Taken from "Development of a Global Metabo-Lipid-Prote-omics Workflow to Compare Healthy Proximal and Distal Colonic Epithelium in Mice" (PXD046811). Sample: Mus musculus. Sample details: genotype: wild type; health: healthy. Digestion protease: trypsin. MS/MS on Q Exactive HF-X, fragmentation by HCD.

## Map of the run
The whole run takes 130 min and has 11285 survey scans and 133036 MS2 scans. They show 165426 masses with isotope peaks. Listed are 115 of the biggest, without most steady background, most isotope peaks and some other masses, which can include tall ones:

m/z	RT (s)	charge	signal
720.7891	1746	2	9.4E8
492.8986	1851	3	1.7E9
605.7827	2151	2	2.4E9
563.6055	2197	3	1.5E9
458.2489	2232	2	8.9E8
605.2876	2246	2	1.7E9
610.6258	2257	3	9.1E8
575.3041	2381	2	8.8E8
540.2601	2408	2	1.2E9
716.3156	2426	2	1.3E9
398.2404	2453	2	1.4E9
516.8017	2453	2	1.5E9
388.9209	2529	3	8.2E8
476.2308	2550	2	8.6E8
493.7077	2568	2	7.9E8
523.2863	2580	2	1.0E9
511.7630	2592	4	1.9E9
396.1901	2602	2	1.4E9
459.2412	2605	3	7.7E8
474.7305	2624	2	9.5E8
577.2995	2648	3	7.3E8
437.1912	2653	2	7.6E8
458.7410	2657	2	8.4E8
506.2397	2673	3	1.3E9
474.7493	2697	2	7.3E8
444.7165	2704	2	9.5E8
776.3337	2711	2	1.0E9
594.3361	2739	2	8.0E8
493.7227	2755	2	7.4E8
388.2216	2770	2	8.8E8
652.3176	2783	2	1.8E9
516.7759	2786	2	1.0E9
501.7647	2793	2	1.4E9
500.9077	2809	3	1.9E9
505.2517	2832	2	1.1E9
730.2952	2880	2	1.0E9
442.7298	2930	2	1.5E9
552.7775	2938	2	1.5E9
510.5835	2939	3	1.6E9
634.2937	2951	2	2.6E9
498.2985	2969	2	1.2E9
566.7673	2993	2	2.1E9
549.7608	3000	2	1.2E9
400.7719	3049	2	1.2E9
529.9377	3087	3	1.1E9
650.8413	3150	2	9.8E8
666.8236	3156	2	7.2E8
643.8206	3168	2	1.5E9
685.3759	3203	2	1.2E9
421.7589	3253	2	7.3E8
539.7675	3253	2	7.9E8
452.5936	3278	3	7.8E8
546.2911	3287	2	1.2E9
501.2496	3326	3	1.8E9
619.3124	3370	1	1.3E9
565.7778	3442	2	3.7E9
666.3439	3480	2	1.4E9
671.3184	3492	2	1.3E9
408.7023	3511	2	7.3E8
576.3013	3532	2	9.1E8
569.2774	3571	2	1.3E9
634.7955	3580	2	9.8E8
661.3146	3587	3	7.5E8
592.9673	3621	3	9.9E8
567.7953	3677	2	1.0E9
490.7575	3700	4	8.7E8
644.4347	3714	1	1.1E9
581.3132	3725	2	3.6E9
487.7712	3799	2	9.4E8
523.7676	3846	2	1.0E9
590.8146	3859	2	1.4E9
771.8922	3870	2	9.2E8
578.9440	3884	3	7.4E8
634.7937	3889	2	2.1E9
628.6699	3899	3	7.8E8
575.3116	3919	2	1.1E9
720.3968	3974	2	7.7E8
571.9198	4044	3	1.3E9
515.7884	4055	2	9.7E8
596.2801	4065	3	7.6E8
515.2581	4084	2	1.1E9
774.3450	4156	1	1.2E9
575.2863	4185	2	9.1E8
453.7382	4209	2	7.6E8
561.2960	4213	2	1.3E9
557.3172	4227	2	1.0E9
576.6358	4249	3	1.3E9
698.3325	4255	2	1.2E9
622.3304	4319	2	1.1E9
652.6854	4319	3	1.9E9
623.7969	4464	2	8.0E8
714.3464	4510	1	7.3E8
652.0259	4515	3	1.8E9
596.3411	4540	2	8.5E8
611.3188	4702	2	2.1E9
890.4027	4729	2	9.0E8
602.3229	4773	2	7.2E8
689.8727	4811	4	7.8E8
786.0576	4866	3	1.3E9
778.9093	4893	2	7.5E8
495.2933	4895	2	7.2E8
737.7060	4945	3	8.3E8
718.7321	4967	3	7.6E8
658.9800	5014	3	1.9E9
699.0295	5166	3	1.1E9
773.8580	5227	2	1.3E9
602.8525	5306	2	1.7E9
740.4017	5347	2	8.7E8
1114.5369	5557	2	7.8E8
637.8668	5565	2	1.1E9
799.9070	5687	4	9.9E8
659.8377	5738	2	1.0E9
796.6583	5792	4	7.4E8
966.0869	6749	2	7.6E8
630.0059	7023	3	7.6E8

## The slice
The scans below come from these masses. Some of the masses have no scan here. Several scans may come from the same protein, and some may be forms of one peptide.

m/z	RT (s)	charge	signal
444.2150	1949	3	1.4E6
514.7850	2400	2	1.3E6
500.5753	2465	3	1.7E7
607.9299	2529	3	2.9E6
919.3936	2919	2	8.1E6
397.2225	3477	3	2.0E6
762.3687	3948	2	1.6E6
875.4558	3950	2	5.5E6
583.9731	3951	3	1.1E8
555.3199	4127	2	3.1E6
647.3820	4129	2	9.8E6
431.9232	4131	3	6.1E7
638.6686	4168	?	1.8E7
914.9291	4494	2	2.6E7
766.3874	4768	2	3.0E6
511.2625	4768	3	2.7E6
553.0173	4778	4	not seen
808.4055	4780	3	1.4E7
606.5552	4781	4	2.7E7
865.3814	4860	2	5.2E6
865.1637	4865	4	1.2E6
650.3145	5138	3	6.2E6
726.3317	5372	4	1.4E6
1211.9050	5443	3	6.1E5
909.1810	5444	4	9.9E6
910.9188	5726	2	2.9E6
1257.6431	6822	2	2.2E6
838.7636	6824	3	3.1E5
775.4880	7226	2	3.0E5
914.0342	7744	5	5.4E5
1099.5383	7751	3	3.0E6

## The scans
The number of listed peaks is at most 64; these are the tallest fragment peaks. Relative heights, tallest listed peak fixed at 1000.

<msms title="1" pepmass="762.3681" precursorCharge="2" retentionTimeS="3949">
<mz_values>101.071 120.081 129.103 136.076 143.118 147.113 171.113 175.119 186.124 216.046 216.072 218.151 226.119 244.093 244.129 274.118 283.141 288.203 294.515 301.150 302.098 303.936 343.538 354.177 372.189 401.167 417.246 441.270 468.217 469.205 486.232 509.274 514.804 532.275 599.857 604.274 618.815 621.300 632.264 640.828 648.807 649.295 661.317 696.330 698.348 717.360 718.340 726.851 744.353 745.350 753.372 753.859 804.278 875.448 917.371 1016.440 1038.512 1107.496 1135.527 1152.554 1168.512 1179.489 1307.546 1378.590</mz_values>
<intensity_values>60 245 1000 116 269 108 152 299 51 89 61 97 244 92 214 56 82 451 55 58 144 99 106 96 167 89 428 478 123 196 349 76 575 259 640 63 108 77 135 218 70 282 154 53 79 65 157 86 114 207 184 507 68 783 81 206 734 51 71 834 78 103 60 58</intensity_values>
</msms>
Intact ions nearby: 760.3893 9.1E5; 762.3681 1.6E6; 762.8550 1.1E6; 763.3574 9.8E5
Likeliest peptide: AGDKNYITEDELR [0.99]
From: Alpha-actinin-1 (Actn1, Q7TPR4)
Assignments: 1152.554 = y9 | 875.448 = y7 | 1038.512 = y8 | 753.859 = precursor-NH3++ | 288.203 = y2 | 417.246 = y3 | 486.232 = b5 | 175.119 = y1 | 649.295 = b6 | 532.275 = y4 | 640.828 = y10++ | 244.129 = int(DK) | 745.350 = b7-NH3 | 469.205 = b5-NH3 | 753.372 = precursor-H2O++ | 372.189 = b4 | 718.340 = y12-NH3++ | 661.317 = y5 | 632.264 = b6-NH3 | 468.217 = b5-H2O | 136.076 = Imm-Y | 354.177 = b4-H2O | 244.093 = b3 | 726.851 = y12++ | 698.348 = y11++ | 621.300 = a6 | 1135.527 = y9-NH3 | 101.071 = a2 | 301.150 = int(GDK) | 1107.496 = b10

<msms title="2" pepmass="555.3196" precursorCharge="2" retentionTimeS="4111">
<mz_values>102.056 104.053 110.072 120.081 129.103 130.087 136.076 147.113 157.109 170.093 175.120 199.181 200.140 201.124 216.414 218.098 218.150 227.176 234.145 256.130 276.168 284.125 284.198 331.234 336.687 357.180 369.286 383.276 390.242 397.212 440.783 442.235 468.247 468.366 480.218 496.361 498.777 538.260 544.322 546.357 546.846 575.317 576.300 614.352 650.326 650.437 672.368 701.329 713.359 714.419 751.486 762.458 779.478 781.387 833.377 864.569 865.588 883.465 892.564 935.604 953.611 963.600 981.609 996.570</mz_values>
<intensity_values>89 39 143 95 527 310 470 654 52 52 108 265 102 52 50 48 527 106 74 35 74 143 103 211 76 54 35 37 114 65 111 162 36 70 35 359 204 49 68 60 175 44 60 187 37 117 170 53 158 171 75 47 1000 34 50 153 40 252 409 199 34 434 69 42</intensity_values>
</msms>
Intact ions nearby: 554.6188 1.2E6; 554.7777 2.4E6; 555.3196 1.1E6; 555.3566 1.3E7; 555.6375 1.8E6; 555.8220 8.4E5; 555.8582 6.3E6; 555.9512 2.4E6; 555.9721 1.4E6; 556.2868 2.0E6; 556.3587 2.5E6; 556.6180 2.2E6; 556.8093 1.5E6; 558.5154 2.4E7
Likeliest peptide: ILGIHNEVSK [0.99]
From: Alpha-actinin-1 (Actn1, Q7TPR4)
Assignments: 147.113 = y1 | 129.103 = y1-H2O | 130.087 = y1-NH3 | 199.181 = a2 | 883.465 = y8 | 498.777 = y9++ | 442.235 = y8++ | 713.359 = y6 | 110.072 = Imm-H | 227.176 = b2 | 284.198 = b3 | 102.056 = Imm-E | 234.145 = y2 | 576.300 = y5 | 357.180 = y6++ | 480.218 = int(HNEV)

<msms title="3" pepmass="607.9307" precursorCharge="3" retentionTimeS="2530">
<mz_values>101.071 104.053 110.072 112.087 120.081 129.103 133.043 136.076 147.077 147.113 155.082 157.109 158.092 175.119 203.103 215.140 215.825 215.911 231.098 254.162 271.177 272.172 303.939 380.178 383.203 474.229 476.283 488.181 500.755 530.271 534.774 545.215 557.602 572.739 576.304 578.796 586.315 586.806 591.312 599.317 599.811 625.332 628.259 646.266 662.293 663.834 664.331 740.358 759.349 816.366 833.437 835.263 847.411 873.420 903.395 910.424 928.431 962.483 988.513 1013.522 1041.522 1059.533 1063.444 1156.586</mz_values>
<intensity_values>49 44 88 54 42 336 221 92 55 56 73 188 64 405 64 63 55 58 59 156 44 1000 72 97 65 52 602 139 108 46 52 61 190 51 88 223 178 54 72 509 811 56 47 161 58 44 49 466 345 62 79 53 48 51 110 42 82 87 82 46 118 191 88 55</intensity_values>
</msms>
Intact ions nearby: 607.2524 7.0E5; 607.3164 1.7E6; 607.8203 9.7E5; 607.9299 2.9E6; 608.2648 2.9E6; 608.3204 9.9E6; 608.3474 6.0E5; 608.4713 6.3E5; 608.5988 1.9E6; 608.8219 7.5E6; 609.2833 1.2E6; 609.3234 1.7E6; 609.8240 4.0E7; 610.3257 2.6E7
Likeliest peptide: KEDGDTIC[+57.0215]SGPGMSDPR [0.99]
From: CLIP-associating protein 2 (Clasp2, Q8BRT1)
Assignments: 272.172 = y2 | 175.119 = y1 | 759.349 = b7 | 133.043 = Imm-C(cam) | 157.109 = y1-H2O | 646.266 = b6 | 254.162 = y2-H2O | 488.181 = int(PGMSD) | 903.395 = y9 | 380.178 = b7++ | 1063.444 = b10 | 158.092 = y1-NH3 | 816.366 = y8 | 545.215 = b5 | 662.293 = y6 | 112.087 = Imm-R-NH3 | 474.229 = y4 | 628.259 = b6-H2O | 104.053 = Imm-M

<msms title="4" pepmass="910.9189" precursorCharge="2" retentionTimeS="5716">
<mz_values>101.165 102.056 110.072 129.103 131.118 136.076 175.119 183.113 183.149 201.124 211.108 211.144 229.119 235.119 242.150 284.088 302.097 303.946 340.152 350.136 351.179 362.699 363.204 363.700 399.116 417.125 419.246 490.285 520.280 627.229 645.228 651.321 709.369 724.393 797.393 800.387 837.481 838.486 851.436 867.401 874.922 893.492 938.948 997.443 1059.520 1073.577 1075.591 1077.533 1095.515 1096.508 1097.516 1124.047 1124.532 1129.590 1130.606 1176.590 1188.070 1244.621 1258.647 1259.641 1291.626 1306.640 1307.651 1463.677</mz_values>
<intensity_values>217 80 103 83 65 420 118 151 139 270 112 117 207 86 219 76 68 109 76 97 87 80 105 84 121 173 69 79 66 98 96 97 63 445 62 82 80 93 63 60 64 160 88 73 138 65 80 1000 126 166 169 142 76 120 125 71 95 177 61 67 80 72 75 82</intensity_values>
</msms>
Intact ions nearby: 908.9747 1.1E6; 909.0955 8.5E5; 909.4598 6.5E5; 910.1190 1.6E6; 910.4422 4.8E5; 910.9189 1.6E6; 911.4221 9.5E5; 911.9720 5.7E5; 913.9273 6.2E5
Likeliest peptide: EVEGDDVPESIMLEMK [0.99]
From: Heterogeneous nuclear ribonucleoprotein U-like protein 2 (Hnrnpul2, Q00PI9)
Assignments: 1077.533 = y9 | 201.124 = a2 | 229.119 = b2 | 417.125 = int(EGDD) | 1059.520 = y9-H2O | 211.108 = b2-H2O | 627.229 = b6-H2O | 651.321 = y5 | 129.103 = y1-H2O | 1463.677 = y13 | 1291.626 = y11 | 102.056 = a1 | 284.088 = int(EGD-H2O) | 340.152 = b3-H2O | 1176.590 = y10 | 302.097 = int(EGD) | 520.280 = y4 | 851.436 = y7

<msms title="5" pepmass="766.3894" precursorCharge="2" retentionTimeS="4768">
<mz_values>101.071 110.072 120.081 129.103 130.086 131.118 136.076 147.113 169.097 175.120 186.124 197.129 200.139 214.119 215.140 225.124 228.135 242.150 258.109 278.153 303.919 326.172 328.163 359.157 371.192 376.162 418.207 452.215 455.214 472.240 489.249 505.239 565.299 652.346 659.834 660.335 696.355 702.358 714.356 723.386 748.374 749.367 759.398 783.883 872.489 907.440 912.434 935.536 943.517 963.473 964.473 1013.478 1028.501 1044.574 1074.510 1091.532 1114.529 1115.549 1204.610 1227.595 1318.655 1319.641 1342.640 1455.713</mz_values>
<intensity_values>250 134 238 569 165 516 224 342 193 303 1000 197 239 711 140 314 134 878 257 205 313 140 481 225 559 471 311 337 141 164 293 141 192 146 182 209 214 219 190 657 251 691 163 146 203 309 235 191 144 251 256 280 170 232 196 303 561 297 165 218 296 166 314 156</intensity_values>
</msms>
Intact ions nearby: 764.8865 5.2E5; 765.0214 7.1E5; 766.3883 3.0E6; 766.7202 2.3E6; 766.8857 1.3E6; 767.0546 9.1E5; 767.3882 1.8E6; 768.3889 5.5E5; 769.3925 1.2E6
Likeliest peptide: NVNIQNFHISW[+31.9898]K [0.90]
From: Alpha-actinin-1 (Actn1, Q7TPR4)
Assignments: 186.124 = a2 | 214.119 = b2 | 129.103 = y1-H2O | 328.163 = b3 | 147.113 = y1 | 452.215 = y3 | 1091.532 = y8 | 1318.655 = y10 | 964.473 = y7 isotope | 963.473 = y7 | 101.071 = Imm-Q | 120.081 = Imm-F | 702.358 = y5 | 660.335 = y10++ isotope | 1074.510 = y8-NH3 | 565.299 = y4 | 659.834 = y10++ | 130.086 = y1-NH3 | 1204.610 = y9 | 110.072 = Imm-H

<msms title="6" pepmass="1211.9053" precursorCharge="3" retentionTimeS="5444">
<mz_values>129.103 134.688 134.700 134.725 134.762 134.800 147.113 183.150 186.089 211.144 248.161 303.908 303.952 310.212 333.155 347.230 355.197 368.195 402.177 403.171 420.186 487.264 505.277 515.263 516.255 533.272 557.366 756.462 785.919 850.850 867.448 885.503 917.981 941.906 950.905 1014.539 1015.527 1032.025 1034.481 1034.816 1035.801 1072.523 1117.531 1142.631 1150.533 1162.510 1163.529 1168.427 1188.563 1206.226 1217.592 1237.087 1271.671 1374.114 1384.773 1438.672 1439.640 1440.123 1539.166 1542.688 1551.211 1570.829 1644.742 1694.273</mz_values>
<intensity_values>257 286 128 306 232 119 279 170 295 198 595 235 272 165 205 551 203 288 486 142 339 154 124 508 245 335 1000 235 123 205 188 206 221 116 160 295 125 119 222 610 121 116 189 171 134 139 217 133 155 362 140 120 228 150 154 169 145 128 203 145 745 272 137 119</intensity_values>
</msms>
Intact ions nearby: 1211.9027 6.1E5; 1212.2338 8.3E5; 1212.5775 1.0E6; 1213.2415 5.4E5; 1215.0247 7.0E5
Likeliest peptide: ANFSLPEKC[+57.0215]DYMDEVTYGELEKEEAQPIVTK [0.99]
From: Heterogeneous nuclear ribonucleoprotein U-like protein 2 (Hnrnpul2, Q00PI9)
Assignments: 557.366 = y5 | 1551.211 = y26++ | 248.161 = y2 | 347.230 = y3 | 515.263 = b5-H2O | 402.177 = b4-H2O | 1206.226 = precursor-NH3+++ | 420.186 = b4 | 533.272 = b5 | 1014.539 = y9 | 186.089 = b2 | 147.113 = y1 | 1570.829 = y14 | 129.103 = y1-H2O | 516.255 = b5-NH3 | 756.462 = y7 | 1271.671 = y11 | 917.981 = y16++ | 885.503 = y8 | 333.155 = b3 | 850.850 = b14++ | 355.197 = int(PEK) | 1539.166 = b26++ | 211.144 = int(LP) | 867.448 = y15++ | 1142.631 = y10 | 183.150 = int(LP-CO) | 310.212 = int(PIV) | 950.905 = b16++ | 1384.773 = y12 | 1374.114 = y23++ | 1542.688 = y26-NH3++ | 1439.640 = b24++ | 1162.510 = b10 | 505.277 = a5 | 785.919 = y14++ | 1032.025 = y18++ | 941.906 = b16-H2O++

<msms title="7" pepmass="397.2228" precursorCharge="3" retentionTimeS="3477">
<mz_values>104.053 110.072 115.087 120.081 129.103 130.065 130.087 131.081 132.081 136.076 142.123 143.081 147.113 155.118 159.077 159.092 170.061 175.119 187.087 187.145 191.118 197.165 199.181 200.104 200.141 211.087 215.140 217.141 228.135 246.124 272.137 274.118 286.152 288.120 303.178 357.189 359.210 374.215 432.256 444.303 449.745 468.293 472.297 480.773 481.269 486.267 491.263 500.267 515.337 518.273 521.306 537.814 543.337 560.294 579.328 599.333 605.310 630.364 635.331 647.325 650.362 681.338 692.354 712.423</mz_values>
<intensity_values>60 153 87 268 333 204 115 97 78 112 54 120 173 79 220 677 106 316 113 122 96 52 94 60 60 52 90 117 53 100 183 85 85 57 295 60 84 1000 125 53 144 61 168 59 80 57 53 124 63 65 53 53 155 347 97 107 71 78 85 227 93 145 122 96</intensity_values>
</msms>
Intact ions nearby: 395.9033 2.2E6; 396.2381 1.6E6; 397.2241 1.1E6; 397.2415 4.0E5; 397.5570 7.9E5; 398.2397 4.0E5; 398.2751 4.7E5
Likeliest peptide: KVMLASWAQR [0.99]
From: Ribosyldihydronicotinamide dehydrogenase [quinone] (Nqo2, Q9JI75)
Assignments: 374.215 = y3 | 159.092 = Imm-W | 560.294 = y4 | 175.119 = y1 | 303.178 = y2 | 647.325 = y5 | 159.077 = int(AS) | 272.137 = y4-NH3++ | 472.297 = b4 | 543.337 = b5 | 246.124 = int(SW-CO) | 131.081 = int(AS-CO) | 286.152 = y2-NH3 | 274.118 = int(SW) | 359.210 = b3 | 630.364 = b6 | 515.337 = a5 | 200.104 = int(AQ) | 357.189 = y3-NH3 | 104.053 = Imm-M | 228.135 = b4-NH3++ | 444.303 = a4

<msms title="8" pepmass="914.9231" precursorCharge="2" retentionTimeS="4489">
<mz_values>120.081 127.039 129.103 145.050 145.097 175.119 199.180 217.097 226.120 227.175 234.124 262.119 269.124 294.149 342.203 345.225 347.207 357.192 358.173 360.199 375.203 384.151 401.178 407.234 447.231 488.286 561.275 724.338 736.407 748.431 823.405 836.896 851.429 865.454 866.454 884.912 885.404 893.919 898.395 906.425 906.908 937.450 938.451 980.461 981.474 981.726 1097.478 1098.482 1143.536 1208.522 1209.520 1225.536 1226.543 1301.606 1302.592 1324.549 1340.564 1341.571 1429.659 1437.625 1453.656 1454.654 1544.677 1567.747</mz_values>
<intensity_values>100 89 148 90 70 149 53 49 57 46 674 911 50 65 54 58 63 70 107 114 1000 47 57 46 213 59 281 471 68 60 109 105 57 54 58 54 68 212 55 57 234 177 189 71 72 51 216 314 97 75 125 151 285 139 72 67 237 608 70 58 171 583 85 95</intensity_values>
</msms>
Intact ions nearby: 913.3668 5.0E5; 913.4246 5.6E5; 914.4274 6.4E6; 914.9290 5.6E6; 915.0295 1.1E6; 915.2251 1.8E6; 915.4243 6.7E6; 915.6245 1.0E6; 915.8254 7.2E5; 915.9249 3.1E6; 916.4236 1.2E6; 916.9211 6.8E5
Likeliest peptide: NFILDQC[+57.0215]NVYNSGQR with an M+1 precursor [0.85]; alternatively another sequence or form [0.15]
From: Heterogeneous nuclear ribonucleoprotein U-like protein 2 (Hnrnpul2, Q00PI9)
Assignments: 375.203 = b3 | 262.119 = b2 | 234.124 = a2 | 1341.571 = y11 isotope | 1454.654 = y12 isotope | 724.338 = y6 | 1098.482 = y9 isotope | 1226.543 = y10 isotope | 561.275 = y5 | 1340.564 = y11 | 1097.478 = y9 | 447.231 = y4 | 938.451 = y8 isotope | 937.450 = y8 | 1453.656 = y12 | 1225.536 = y10 | 175.119 = y1 | 1209.520 = y10-NH3 isotope | 360.199 = y3 | 823.405 = y7 | 358.173 = b3-NH3 | 120.081 = Imm-F | 1208.522 = y10-NH3 | 357.192 = b3-H2O | 347.207 = a3 | 488.286 = b4 | 342.203 = int(ILD) | 199.180 = int(IL-CO) | 227.175 = int(IL)

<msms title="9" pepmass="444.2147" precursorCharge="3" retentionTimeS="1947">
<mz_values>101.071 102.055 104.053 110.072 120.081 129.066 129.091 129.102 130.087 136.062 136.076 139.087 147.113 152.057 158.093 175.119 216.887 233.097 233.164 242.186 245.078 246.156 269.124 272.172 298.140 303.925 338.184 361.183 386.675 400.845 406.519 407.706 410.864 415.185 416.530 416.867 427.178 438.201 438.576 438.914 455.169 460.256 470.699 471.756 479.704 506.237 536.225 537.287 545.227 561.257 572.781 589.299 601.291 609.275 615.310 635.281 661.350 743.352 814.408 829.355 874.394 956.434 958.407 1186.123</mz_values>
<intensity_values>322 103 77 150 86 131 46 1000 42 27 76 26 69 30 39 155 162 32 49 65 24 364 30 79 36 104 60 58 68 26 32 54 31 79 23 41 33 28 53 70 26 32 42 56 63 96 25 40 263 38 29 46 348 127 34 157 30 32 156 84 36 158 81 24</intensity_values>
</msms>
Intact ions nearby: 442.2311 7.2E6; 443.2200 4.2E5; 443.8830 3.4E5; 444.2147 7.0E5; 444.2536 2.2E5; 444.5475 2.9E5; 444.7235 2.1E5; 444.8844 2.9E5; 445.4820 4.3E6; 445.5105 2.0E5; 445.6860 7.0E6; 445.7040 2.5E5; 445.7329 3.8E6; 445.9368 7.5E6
Likeliest peptide: LKMEGHEAMER [0.99]
From: Transcriptional repressor p66-beta (Gatad2b, Q8VHR5)
Assignments: 545.227 = y9++ | 635.281 = y5 | 175.119 = y1 | 110.072 = Imm-H | 609.275 = y10++ | 102.055 = Imm-E | 506.237 = y4 | 829.355 = y7 | 958.407 = y8 | 415.185 = y7++ | 104.053 = Imm-M | 386.675 = y6++ | 242.186 = b2 | 479.704 = y8++ | 470.699 = y8-H2O++ | 158.093 = y1-NH3 | 406.519 = y10+++ | 455.169 = int(MEGH) | 536.225 = y9-H2O++

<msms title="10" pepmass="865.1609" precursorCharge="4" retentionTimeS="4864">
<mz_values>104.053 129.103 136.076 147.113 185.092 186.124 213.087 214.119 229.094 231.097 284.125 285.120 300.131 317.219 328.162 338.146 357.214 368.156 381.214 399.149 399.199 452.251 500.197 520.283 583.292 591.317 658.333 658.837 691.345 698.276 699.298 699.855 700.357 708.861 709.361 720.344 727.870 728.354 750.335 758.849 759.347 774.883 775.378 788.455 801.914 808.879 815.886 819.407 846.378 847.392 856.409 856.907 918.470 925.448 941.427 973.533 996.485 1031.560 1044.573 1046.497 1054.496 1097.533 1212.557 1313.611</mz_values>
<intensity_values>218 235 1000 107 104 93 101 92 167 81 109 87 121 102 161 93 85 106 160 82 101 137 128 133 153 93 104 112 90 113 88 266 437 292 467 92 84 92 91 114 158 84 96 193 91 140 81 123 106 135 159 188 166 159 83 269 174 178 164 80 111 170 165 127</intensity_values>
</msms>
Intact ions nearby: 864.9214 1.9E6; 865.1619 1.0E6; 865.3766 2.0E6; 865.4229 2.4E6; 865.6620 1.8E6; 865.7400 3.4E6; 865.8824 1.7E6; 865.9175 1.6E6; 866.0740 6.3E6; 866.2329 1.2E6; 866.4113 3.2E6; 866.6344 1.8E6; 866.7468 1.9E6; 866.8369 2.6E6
Likeliest peptide: LGVVTFQAFIDFM[+15.9949]SRETADTDTADQVMASFK [0.90]
From: Alpha-actinin-1 (Actn1, Q7TPR4)
Assignments: 129.103 = y1-H2O | 104.053 = Imm-M | 996.485 = y9 | 1097.533 = y10 | 1212.557 = y11 | 381.214 = y3 | 925.448 = y8 | 583.292 = y5 | 452.251 = y4 | 1313.611 = y12 | 147.113 = y1 | 750.335 = y14++
Probably co-isolated: AHEPTYFTVDC[+57.0215]TEAGQGDVSIGIK [z=3] - 317.219 = y3 | 338.146 = b3 | 788.455 = y8 | 846.378 = b7 | 973.533 = y10 | 1044.573 = y11 | 1046.497 = b9

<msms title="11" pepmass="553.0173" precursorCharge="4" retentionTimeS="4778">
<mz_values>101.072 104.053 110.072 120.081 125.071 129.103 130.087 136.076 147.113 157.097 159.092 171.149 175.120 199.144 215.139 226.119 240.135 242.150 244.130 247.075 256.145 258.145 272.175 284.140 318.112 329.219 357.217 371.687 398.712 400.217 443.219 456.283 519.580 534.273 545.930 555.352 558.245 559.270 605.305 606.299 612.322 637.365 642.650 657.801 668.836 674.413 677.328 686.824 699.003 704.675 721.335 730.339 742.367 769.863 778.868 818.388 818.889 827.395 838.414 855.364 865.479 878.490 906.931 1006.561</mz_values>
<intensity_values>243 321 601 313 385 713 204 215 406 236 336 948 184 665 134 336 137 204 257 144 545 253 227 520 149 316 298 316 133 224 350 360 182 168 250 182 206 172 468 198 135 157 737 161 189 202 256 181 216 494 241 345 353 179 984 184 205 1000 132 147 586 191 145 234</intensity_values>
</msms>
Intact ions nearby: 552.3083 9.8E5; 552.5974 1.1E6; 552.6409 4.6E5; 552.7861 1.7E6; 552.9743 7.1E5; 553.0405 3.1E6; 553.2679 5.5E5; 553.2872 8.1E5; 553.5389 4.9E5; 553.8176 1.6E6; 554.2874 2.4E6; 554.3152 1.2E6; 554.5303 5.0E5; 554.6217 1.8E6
Likeliest peptide: PWLENRVPENTMHAMQQK [0.90]
From: Alpha-actinin-1 (Actn1, Q7TPR4)
Assignments: 642.650 = y16+++ | 129.103 = y1-H2O | 110.072 = Imm-H | 256.145 = a2 | 284.140 = b2 | 704.675 = y17+++ | 605.305 = y5 | 147.113 = y1 | 742.367 = y6 | 159.092 = Imm-W | 104.053 = Imm-M | 371.687 = y6++ | 258.145 = y2-NH3 | 101.072 = Imm-Q | 130.087 = y1-NH3 | 668.836 = b11++ | 559.270 = b14+++ | 534.273 = y4 | 657.801 = y11++ | 906.931 = y15++ | 398.712 = b6++

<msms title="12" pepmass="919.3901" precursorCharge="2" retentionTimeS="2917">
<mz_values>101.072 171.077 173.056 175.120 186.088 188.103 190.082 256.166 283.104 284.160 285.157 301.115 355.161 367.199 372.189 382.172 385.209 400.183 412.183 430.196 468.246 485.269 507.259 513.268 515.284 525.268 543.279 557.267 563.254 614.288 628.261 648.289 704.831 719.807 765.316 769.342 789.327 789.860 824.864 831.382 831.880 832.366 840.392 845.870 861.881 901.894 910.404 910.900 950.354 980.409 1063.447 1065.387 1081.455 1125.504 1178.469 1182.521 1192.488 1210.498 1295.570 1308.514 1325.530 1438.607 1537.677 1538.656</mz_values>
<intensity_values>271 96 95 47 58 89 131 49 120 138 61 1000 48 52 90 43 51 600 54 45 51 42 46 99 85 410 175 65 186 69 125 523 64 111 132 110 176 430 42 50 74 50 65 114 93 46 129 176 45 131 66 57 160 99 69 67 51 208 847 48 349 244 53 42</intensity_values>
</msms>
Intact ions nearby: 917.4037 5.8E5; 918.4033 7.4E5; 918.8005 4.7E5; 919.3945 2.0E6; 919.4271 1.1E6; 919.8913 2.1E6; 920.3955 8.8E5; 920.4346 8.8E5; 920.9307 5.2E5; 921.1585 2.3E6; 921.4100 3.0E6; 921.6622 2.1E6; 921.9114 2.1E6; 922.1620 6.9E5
Against scan 3, this peptide measures about 16.00 Da heavier. The peaks in common include that scan's b10 and y1. Shifted by that mass: that scan's y8 to 832.366.
Likeliest peptide: KEDGDTIC[+57.0215]SGPGM[+15.9949]SDPR [0.90]
From: CLIP-associating protein 2 (Clasp2, Q8BRT1)
Assignments: 628.261 = b6-H2O | 614.288 = y6-CH4SO | 1063.447 = b10 | 557.267 = y5-CH4SO | 412.183 = b4-H2O | 832.366 = y8 | 355.161 = b3-H2O | 175.120 = y1 | 430.196 = b4

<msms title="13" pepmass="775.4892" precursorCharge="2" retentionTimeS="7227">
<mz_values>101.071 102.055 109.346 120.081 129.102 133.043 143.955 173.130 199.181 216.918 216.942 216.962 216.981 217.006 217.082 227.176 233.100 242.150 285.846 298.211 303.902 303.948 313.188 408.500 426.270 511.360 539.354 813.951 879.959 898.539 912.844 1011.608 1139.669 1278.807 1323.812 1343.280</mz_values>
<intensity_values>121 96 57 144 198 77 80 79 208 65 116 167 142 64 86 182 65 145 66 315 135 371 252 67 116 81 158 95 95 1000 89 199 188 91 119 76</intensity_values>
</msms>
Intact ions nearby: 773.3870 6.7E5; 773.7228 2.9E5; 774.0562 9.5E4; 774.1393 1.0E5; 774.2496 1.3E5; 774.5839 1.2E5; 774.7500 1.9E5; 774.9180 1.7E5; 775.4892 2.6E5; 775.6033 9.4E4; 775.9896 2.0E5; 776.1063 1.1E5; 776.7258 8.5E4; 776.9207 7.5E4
Likeliest peptide: LIALQIPLLTEGIR [0.90]
From: Dedicator of cytokinesis protein 5 (Dock5, B2RY04)
Assignments: 898.539 = y8 | 298.211 = b3 | 313.188 = int(ALQ) | 199.181 = a2 | 1011.608 = y9 | 1139.669 = y10 | 227.176 = b2 | 539.354 = b5 | 242.150 = int(LQ) | 101.071 = Imm-Q | 1323.812 = y12 | 426.270 = int(IALQ) | 102.055 = Imm-E | 511.360 = a5

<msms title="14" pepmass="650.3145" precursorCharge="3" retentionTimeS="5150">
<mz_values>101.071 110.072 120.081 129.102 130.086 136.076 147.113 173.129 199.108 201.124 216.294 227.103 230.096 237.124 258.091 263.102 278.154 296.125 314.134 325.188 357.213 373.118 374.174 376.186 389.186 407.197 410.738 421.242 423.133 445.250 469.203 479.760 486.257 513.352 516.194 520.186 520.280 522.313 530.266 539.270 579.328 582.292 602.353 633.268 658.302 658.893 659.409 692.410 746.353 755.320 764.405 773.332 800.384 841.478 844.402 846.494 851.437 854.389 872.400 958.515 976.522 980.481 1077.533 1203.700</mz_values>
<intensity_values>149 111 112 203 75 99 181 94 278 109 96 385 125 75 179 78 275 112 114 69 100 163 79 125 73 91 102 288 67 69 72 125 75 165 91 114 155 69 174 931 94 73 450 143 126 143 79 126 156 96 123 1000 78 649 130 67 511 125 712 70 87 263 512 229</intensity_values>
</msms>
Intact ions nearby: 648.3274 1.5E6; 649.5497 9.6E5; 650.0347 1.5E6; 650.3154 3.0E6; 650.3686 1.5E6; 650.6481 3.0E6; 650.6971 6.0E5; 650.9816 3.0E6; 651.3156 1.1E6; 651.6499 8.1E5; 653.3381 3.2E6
Against scan 4, the neutral mass is about 128.10 Da heavier. Shared peaks include scan 4's y4, y7 and y9. Moved by the same mass: scan 4's b2 to 357.213 (b3 here).
Likeliest peptide: KEVEGDDVPESIMLEMK [0.99]
From: Heterogeneous nuclear ribonucleoprotein U-like protein 2 (Hnrnpul2, Q00PI9)
Assignments: 773.332 = b7 | 539.270 = y9++ | 872.400 = b8 | 1077.533 = y9 | 851.437 = y7 | 227.103 = int(PE) | 199.108 = int(PE-CO) | 278.154 = y2 | 980.481 = y8 | 129.102 = y1-H2O | 147.113 = y1 | 530.266 = y9-H2O++ | 520.280 = y4 | 844.402 = a8 | 658.302 = b6 | 854.389 = b8-H2O | 764.405 = y6 | 314.134 = int(PES) | 296.125 = int(PES-H2O) | 201.124 = int(SI) | 357.213 = b3 | 755.320 = b7-H2O | 173.129 = int(SI-CO) | 407.197 = y3 | 374.174 = int(MLE) | 130.086 = y1-NH3 | 486.257 = b4 | 389.186 = y3-H2O | 445.250 = int(SIML)

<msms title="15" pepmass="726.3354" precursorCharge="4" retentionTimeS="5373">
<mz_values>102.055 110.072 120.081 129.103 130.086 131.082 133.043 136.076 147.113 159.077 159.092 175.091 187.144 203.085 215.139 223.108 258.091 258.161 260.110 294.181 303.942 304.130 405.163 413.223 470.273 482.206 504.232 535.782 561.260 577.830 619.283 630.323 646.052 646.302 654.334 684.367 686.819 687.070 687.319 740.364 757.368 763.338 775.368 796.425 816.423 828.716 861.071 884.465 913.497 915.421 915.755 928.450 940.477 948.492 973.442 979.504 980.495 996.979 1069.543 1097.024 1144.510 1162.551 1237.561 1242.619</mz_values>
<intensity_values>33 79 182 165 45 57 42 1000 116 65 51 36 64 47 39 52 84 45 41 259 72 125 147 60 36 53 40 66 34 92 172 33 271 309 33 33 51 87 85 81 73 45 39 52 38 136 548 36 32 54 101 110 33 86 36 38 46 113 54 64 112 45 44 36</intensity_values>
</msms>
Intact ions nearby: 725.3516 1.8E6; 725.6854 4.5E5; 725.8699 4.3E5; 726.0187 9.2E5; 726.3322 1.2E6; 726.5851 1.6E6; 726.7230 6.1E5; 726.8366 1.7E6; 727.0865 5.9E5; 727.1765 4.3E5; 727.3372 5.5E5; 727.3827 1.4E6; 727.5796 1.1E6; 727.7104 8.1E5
Likeliest peptide: ASYPC[+57.0215]MSLHGGIDQYDRDSIINDFK [0.90]
From: Probable ATP-dependent RNA helicase DDX46 (Ddx46, Q569Z5)
Assignments: 136.076 = Imm-Y | 861.071 = y22+++ | 646.302 = y22++++ isotope | 646.052 = y22++++ | 294.181 = y2 | 120.081 = Imm-F | 129.103 = y1-H2O | 828.716 = y21+++ | 304.130 = b3-H2O | 147.113 = y1 | 996.979 = y17++ | 928.450 = y16++ | 915.755 = y23+++ isotope | 687.070 = y23++++ isotope | 687.319 = y23++++ 2nd isotope | 258.091 = int(PC[+57.0215]) | 110.072 = Imm-H | 757.368 = y12++ | 159.077 = b2 | 1097.024 = y19++ | 131.082 = a2 | 915.421 = y23+++ | 686.819 = y23++++ | 1162.551 = y20++ | 130.086 = y1-NH3 | 133.043 = Imm-C(cam) | 775.368 = y20+++

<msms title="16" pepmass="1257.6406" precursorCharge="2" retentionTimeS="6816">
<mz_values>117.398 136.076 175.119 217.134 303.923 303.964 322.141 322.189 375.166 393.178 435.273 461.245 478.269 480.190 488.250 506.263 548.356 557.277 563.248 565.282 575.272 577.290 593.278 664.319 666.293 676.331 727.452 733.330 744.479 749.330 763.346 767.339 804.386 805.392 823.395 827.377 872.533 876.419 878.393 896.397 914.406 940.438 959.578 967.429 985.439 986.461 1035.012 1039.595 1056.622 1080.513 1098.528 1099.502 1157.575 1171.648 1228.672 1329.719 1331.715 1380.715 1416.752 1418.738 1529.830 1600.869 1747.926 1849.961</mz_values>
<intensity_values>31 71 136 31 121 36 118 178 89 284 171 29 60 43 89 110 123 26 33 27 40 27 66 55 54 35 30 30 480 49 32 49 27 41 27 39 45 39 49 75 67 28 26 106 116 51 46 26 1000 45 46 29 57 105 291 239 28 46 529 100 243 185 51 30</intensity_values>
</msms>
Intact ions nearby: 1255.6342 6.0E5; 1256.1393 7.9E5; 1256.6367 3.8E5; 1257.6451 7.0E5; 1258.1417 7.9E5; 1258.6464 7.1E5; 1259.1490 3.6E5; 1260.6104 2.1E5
Likeliest peptide: SAYALC[+57.0215]TFALSTGDPSQPVLLFR [0.99]
From: Inosine triphosphate pyrophosphatase (Itpa, Q9D892)
Assignments: 1056.622 = y9 | 1416.752 = y13 | 744.479 = y6 | 1228.672 = y11 | 393.178 = b4 | 1529.830 = y14 | 1329.719 = y12 | 1600.869 = y15 | 322.189 = y2 | 435.273 = y3 | 175.119 = y1 | 548.356 = y4 | 322.141 = b3 | 985.439 = b9 | 506.263 = b5 | 967.429 = b9-H2O | 1171.648 = y10 | 375.166 = b4-H2O | 488.250 = b5-H2O | 896.397 = b8-H2O | 136.076 = Imm-Y | 914.406 = b8 | 478.269 = a5 | 666.293 = b6 | 1747.926 = y16 | 767.339 = b7 | 749.330 = b7-H2O | 1098.528 = b10 | 872.533 = y7 | 1080.513 = b10-H2O | 480.190 = int(C[+57.0215]TFA) | 727.452 = y6-NH3 | 1039.595 = y9-NH3 | 959.578 = y8

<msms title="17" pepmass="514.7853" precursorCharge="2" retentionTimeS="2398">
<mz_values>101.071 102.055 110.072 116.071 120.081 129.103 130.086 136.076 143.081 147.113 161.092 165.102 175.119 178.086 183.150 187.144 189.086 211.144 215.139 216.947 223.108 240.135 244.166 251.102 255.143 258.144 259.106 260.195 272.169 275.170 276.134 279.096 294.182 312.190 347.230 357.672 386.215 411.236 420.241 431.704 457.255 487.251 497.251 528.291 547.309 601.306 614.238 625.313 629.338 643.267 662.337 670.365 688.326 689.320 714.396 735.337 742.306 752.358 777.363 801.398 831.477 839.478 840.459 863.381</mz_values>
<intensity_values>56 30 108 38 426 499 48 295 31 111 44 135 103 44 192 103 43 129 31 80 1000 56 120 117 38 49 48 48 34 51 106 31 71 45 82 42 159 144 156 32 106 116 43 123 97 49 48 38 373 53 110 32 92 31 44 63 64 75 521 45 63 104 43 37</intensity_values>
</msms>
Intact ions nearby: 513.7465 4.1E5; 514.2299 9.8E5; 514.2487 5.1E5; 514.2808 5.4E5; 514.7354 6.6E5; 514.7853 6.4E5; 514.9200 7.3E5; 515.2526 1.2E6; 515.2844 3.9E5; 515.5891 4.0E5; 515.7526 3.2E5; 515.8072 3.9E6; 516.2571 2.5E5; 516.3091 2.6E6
Likeliest peptide: STPLTAAPGGR with an M+1 precursor [0.75]; alternatively another sequence or form [0.25]
Assignments: 629.338 = y7 | 386.215 = y4 | 420.241 = y9++ | 411.236 = y9-H2O++ | 528.291 = y6 | 457.255 = y5 | 839.478 = y9 | 175.119 = y1 | 258.144 = a3 | 161.092 = a2 | 189.086 = b2
Probably co-isolated: SYDDAESLK [z=2] - 147.113 = y1 | 251.102 = b2 | 260.195 = y2 | 347.230 = y3 | 547.309 = y5 | 662.337 = y6 | 777.363 = y7

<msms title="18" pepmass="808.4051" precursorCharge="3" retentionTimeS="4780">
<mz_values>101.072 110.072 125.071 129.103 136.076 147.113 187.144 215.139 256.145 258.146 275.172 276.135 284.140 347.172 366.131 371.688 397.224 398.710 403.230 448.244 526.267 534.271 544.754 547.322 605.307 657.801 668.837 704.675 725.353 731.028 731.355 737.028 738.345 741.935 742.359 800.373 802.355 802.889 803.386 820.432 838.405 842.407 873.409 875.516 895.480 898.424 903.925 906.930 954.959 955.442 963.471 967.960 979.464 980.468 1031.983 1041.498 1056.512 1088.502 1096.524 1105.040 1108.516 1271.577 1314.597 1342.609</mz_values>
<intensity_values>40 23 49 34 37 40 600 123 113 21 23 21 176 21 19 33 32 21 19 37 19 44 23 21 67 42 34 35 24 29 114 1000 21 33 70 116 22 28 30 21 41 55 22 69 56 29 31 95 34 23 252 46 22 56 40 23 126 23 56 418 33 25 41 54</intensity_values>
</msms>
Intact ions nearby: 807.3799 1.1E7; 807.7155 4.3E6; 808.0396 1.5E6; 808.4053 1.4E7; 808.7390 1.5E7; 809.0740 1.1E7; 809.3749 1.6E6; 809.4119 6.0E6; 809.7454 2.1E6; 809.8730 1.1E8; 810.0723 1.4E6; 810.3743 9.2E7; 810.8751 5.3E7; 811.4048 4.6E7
Relative to scan 11, the neutral mass is about 214.15 Da heavier. Recurring here: that scan's y1, y4, y5, y6++, y11++, y15++ and y17+++.
Likeliest peptide: TIPWLENRVPENTMHAMQQK [0.99]
From: Alpha-actinin-1 (Actn1, Q7TPR4)
Assignments: 737.028 = y18+++ | 187.144 = a2 | 1105.040 = y18++ | 963.471 = y16++ | 284.140 = int(PW) | 1056.512 = y17++ | 215.139 = b2 | 256.145 = int(PW-CO) | 906.930 = y15++ | 605.307 = y5 | 1096.524 = y18-NH3++ | 842.407 = y14++ | 534.271 = y4 | 657.801 = y11++ | 1314.597 = y11 | 147.113 = y1 | 101.072 = Imm-Q | 704.675 = y17+++ | 129.103 = y1-H2O | 954.959 = y16-NH3++ | 371.688 = y6++ | 397.224 = int(IPW) | 898.424 = y15-NH3++ | 110.072 = Imm-H | 544.754 = y9++ | 275.172 = y2 | 1088.502 = y9 | 873.409 = y7 | 258.146 = y2-NH3 | 526.267 = int(PWLE) | 403.230 = y3

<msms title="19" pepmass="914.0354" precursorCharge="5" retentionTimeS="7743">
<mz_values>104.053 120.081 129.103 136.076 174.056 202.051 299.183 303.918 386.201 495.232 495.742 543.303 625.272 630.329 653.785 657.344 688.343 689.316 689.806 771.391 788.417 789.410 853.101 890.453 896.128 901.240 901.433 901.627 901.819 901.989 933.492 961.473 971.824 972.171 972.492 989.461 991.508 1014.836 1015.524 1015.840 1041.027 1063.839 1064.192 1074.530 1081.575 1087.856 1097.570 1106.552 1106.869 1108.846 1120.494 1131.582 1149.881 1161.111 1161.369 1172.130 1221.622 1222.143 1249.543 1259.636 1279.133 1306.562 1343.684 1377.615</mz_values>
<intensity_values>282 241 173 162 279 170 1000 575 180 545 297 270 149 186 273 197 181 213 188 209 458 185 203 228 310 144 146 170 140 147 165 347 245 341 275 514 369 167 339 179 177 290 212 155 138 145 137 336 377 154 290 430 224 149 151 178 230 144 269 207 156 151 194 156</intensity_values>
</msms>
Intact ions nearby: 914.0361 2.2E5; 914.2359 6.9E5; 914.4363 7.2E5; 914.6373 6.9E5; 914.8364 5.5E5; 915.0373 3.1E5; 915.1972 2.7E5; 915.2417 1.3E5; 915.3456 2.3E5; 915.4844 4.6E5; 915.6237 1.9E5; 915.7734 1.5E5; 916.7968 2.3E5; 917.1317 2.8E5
Likeliest peptide: RAAPFNNW[+31.9898]MEGAM[+15.9949]EDLQDTFIVHTIEEIQGLTTAHEQFK [0.90]
From: Alpha-actinin-1 (Actn1, Q7TPR4)
Assignments: 299.183 = b3 | 495.232 = b8++ | 989.461 = b8 | 1131.582 = y10 | 991.508 = y17++ | 961.473 = y8 | 1106.552 = y29+++ | 1120.494 = b9 | 1063.839 = y27+++ | 104.053 = Imm-M | 653.785 = b11++ | 543.303 = b5 | 1249.543 = b10 | 971.824 = y25+++ | 120.081 = Imm-F | 1221.622 = y21++ | 689.316 = b12++ | 771.391 = b7 | 1259.636 = y11 | 853.101 = y22+++ | 657.344 = b6 | 630.329 = y11++ | 688.343 = y5 | 386.201 = b7++ | 1041.027 = y18++ | 129.103 = y1-H2O | 1014.836 = y26+++ | 933.492 = y24+++ | 1377.615 = b12 | 1279.133 = y22++ | 1306.562 = b11 | 625.272 = b10++ | 1097.570 = y19++

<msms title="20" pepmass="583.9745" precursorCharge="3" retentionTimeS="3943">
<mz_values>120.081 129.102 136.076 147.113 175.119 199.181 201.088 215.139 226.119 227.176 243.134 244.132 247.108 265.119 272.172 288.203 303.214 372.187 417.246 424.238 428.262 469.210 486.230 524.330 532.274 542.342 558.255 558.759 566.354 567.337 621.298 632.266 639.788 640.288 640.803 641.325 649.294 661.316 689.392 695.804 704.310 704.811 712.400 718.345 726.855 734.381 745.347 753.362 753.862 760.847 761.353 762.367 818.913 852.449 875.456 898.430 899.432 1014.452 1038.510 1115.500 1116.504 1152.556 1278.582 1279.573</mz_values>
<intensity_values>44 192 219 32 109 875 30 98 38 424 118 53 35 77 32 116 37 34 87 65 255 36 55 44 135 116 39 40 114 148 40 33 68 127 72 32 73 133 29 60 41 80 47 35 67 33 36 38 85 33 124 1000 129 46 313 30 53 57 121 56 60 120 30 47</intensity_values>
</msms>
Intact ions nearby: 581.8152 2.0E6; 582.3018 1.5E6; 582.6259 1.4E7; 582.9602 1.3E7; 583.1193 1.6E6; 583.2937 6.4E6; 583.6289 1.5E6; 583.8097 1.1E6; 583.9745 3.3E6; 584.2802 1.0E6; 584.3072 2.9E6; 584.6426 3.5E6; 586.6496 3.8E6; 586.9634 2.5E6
Compared with scan 1, the neutral mass is about 226.18 Da heavier. The peaks in common include scan 1's y1, y2, y3, y4, y5, y8, y9 and y12++. Shifted by that mass: that scan's b5 to 712.400 (b7 here), b6 to 875.456 (b8 here).
Likeliest peptide: ILAGDKNYITEDELR [0.99]
From: Alpha-actinin-1 (Actn1, Q7TPR4)
Assignments: 762.367 = y6 | 199.181 = a2 | 227.176 = b2 | 875.456 = b8 | 136.076 = Imm-Y | 532.274 = y4 | 661.316 = y5 | 818.913 = y14++ | 1038.510 = y8 | 1152.556 = y9 | 243.134 = int(EL) | 288.203 = y2 | 175.119 = y1 | 215.139 = int(IT) | 417.246 = y3 | 753.862 = y13-NH3++ | 726.855 = y12++ | 244.132 = int(DK) | 712.400 = b7 | 753.362 = y13-H2O++ | 718.345 = y12-NH3++ | 372.187 = int(AGDK)

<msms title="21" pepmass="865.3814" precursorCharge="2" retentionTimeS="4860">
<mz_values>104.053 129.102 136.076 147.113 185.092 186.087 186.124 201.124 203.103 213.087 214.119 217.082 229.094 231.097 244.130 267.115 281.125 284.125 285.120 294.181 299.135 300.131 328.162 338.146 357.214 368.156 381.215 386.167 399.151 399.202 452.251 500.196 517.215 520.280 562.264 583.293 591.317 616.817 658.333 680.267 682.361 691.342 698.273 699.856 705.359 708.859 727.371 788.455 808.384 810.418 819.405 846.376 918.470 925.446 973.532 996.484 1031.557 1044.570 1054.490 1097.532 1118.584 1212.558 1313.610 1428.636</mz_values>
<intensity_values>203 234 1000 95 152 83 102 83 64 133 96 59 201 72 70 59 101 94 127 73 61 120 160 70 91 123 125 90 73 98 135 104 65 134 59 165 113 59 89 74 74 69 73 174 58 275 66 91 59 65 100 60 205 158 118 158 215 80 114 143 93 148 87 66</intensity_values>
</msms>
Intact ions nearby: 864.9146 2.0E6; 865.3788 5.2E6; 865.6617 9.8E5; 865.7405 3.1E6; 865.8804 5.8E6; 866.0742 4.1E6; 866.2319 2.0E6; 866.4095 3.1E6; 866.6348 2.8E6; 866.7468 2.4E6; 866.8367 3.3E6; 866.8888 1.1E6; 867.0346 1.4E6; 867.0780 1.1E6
Against scan 10, the neutral mass is about 1727.87 Da lighter. The peaks in common include that scan's y3, y4, y5, y8, y9, y10, y11 and y12.
Likeliest peptide: ETADTDTADQVMASFK [0.99]
From: Alpha-actinin-1 (Actn1, Q7TPR4)
Assignments: 129.102 = y1-H2O | 104.053 = Imm-M | 583.293 = y5 | 996.484 = y9 | 925.446 = y8 | 1212.558 = y11 | 1097.532 = y10 | 452.251 = y4 | 213.087 = b2-H2O | 381.215 = y3 | 500.196 = b5-H2O | 147.113 = y1 | 284.125 = b3-H2O | 1313.610 = y12 | 682.361 = y6 | 399.151 = b4-H2O | 294.181 = y2 | 231.097 = b2 | 1428.636 = y13 | 810.418 = y7 | 203.103 = a2
Probably co-isolated: AHEPTYFTVDC[+57.0215]TEAGQGDVSIGIK [z=3] - 338.146 = b3 | 788.455 = y8 | 846.376 = b7 | 973.532 = y10 | 1044.570 = y11

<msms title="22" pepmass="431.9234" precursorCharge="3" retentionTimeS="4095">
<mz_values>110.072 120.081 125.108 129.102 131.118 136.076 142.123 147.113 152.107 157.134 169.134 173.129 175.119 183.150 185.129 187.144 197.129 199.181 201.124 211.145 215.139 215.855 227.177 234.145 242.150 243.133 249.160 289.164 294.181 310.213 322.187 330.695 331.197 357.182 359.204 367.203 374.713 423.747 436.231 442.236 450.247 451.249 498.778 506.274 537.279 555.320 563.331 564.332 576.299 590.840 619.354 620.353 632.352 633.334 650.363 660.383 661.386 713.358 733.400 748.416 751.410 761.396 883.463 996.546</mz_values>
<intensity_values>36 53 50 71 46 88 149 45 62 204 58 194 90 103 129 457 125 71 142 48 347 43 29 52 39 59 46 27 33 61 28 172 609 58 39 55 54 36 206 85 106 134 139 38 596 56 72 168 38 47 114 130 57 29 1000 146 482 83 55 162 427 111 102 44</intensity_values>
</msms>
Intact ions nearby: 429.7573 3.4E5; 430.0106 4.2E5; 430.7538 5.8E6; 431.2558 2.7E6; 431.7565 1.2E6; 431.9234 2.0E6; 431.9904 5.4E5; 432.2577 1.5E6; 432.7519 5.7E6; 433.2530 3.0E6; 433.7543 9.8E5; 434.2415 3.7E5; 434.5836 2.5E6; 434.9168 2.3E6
Relative to scan 2, the neutral mass is about 184.12 Da heavier. Shared peaks include that scan's y1, y2, y5, y6, y6++, y8, y8++ and y9++.
Likeliest peptide: LAILGIHNEVSK [0.90]
From: Alpha-actinin-1 (Actn1, Q7TPR4)
Assignments: 157.134 = a2 | 498.778 = y9++ | 185.129 = b2 | 883.463 = y8 | 442.236 = y8++ | 713.358 = y6 | 129.102 = y1-H2O | 357.182 = y6++ | 555.320 = y10++ | 234.145 = y2 | 590.840 = y11++ | 147.113 = y1 | 996.546 = y9 | 576.299 = y5 | 110.072 = Imm-H

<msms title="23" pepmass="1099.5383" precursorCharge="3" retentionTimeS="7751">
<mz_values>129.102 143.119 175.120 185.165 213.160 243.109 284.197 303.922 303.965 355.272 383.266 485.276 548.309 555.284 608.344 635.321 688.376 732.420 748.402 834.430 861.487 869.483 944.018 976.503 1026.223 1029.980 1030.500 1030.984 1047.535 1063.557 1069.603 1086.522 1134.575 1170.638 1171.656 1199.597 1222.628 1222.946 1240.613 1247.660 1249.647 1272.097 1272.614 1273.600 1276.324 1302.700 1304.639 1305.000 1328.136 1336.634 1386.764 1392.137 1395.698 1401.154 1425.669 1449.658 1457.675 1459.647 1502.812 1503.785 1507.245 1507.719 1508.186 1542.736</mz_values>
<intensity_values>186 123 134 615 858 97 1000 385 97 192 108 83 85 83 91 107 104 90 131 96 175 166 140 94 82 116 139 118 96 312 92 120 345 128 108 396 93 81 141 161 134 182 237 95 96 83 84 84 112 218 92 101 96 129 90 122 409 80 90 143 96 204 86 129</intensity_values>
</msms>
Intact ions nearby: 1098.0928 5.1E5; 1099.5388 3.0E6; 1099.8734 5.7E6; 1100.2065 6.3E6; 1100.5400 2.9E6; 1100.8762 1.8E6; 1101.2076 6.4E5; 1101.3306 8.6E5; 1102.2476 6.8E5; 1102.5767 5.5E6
Likeliest peptide: VLAVNQENEQLM[+15.9949]EDYEKLASDLLEW[+31.9898]IR [0.85]; alternatively another sequence or form [0.15]
From: Alpha-actinin-1 (Actn1, Q7TPR4)
Assignments: 284.197 = b3 | 213.160 = b2 | 185.165 = a2 | 1457.675 = y23++ | 1134.575 = y9 | 1063.557 = y8 | 1336.634 = y21++ | 355.272 = a4 | 1272.097 = y20++ | 861.487 = y6 | 1247.660 = y10 | 175.120 = y1 | 748.402 = y5 | 1542.736 = y25++ | 1086.522 = y17++ | 1029.980 = y16++ | 1328.136 = y21-NH3++ | 383.266 = b4 | 635.321 = y4 | 688.376 = y11++ | 1392.137 = y22-NH3++ | 243.109 = int(NQ) | 834.430 = y13++ | 976.503 = y7 | 608.344 = b6-NH3 | 1425.669 = y23-CH4SO++

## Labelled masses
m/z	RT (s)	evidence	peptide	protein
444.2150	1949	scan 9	LKMEGHEAMER	Gatad2b
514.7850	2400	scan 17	STPLTAAPGGR with an M+1 precursor (uncertain)	-
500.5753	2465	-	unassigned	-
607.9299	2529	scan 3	KEDGDTIC[+57.0215]SGPGMSDPR	Clasp2
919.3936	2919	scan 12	KEDGDTIC[+57.0215]SGPGM[+15.9949]SDPR	Clasp2
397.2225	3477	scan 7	KVMLASWAQR	Nqo2
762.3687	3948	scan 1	AGDKNYITEDELR	Actn1
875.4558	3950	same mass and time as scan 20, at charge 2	ILAGDKNYITEDELR	Actn1
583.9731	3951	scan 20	ILAGDKNYITEDELR	Actn1
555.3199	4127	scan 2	ILGIHNEVSK	Actn1
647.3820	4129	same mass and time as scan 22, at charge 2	LAILGIHNEVSK	Actn1
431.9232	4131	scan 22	LAILGIHNEVSK	Actn1
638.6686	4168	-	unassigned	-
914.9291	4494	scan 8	NFILDQC[+57.0215]NVYNSGQR with an M+1 precursor	Hnrnpul2
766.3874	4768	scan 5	NVNIQNFHISW[+31.9898]K	Actn1
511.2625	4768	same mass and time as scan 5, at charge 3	NVNIQNFHISW[+31.9898]K	Actn1
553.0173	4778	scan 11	PWLENRVPENTMHAMQQK	Actn1
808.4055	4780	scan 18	TIPWLENRVPENTMHAMQQK	Actn1
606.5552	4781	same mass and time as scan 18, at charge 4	TIPWLENRVPENTMHAMQQK	Actn1
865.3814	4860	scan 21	ETADTDTADQVMASFK	Actn1
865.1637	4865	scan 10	LGVVTFQAFIDFM[+15.9949]SRETADTDTADQVMASFK	Actn1
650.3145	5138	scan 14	KEVEGDDVPESIMLEMK	Hnrnpul2
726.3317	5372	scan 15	ASYPC[+57.0215]MSLHGGIDQYDRDSIINDFK	Ddx46
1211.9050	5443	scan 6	ANFSLPEKC[+57.0215]DYMDEVTYGELEKEEAQPIVTK	Hnrnpul2
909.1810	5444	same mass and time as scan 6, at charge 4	ANFSLPEKC[+57.0215]DYMDEVTYGELEKEEAQPIVTK	Hnrnpul2
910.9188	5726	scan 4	EVEGDDVPESIMLEMK	Hnrnpul2
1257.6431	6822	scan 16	SAYALC[+57.0215]TFALSTGDPSQPVLLFR	Itpa
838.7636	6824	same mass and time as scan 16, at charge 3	SAYALC[+57.0215]TFALSTGDPSQPVLLFR	Itpa
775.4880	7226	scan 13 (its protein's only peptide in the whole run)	LIALQIPLLTEGIR	Dock5 (rests on one peptide)
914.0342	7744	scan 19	RAAPFNNW[+31.9898]MEGAM[+15.9949]EDLQDTFIVHTIEEIQGLTTAHEQFK	Actn1
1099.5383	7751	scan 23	VLAVNQENEQLM[+15.9949]EDYEKLASDLLEW[+31.9898]IR	Actn1

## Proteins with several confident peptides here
- Scans 1, 2, 5, 10, 11, 18, 19, 20, 21, 22 and 23: 11 peptides of Alpha-actinin-1 (Actn1, Q7TPR4). These scans cover residues 163-174, 265-291, 293-312, 517-555, 566-577 and 804-849 of its 892 residues.
- Scans 4, 6, 8 and 14: 4 peptides of Heterogeneous nuclear ribonucleoprotein U-like protein 2 (Hnrnpul2, Q00PI9). These scans cover residues 530-544 and 575-622 of its 745 residues.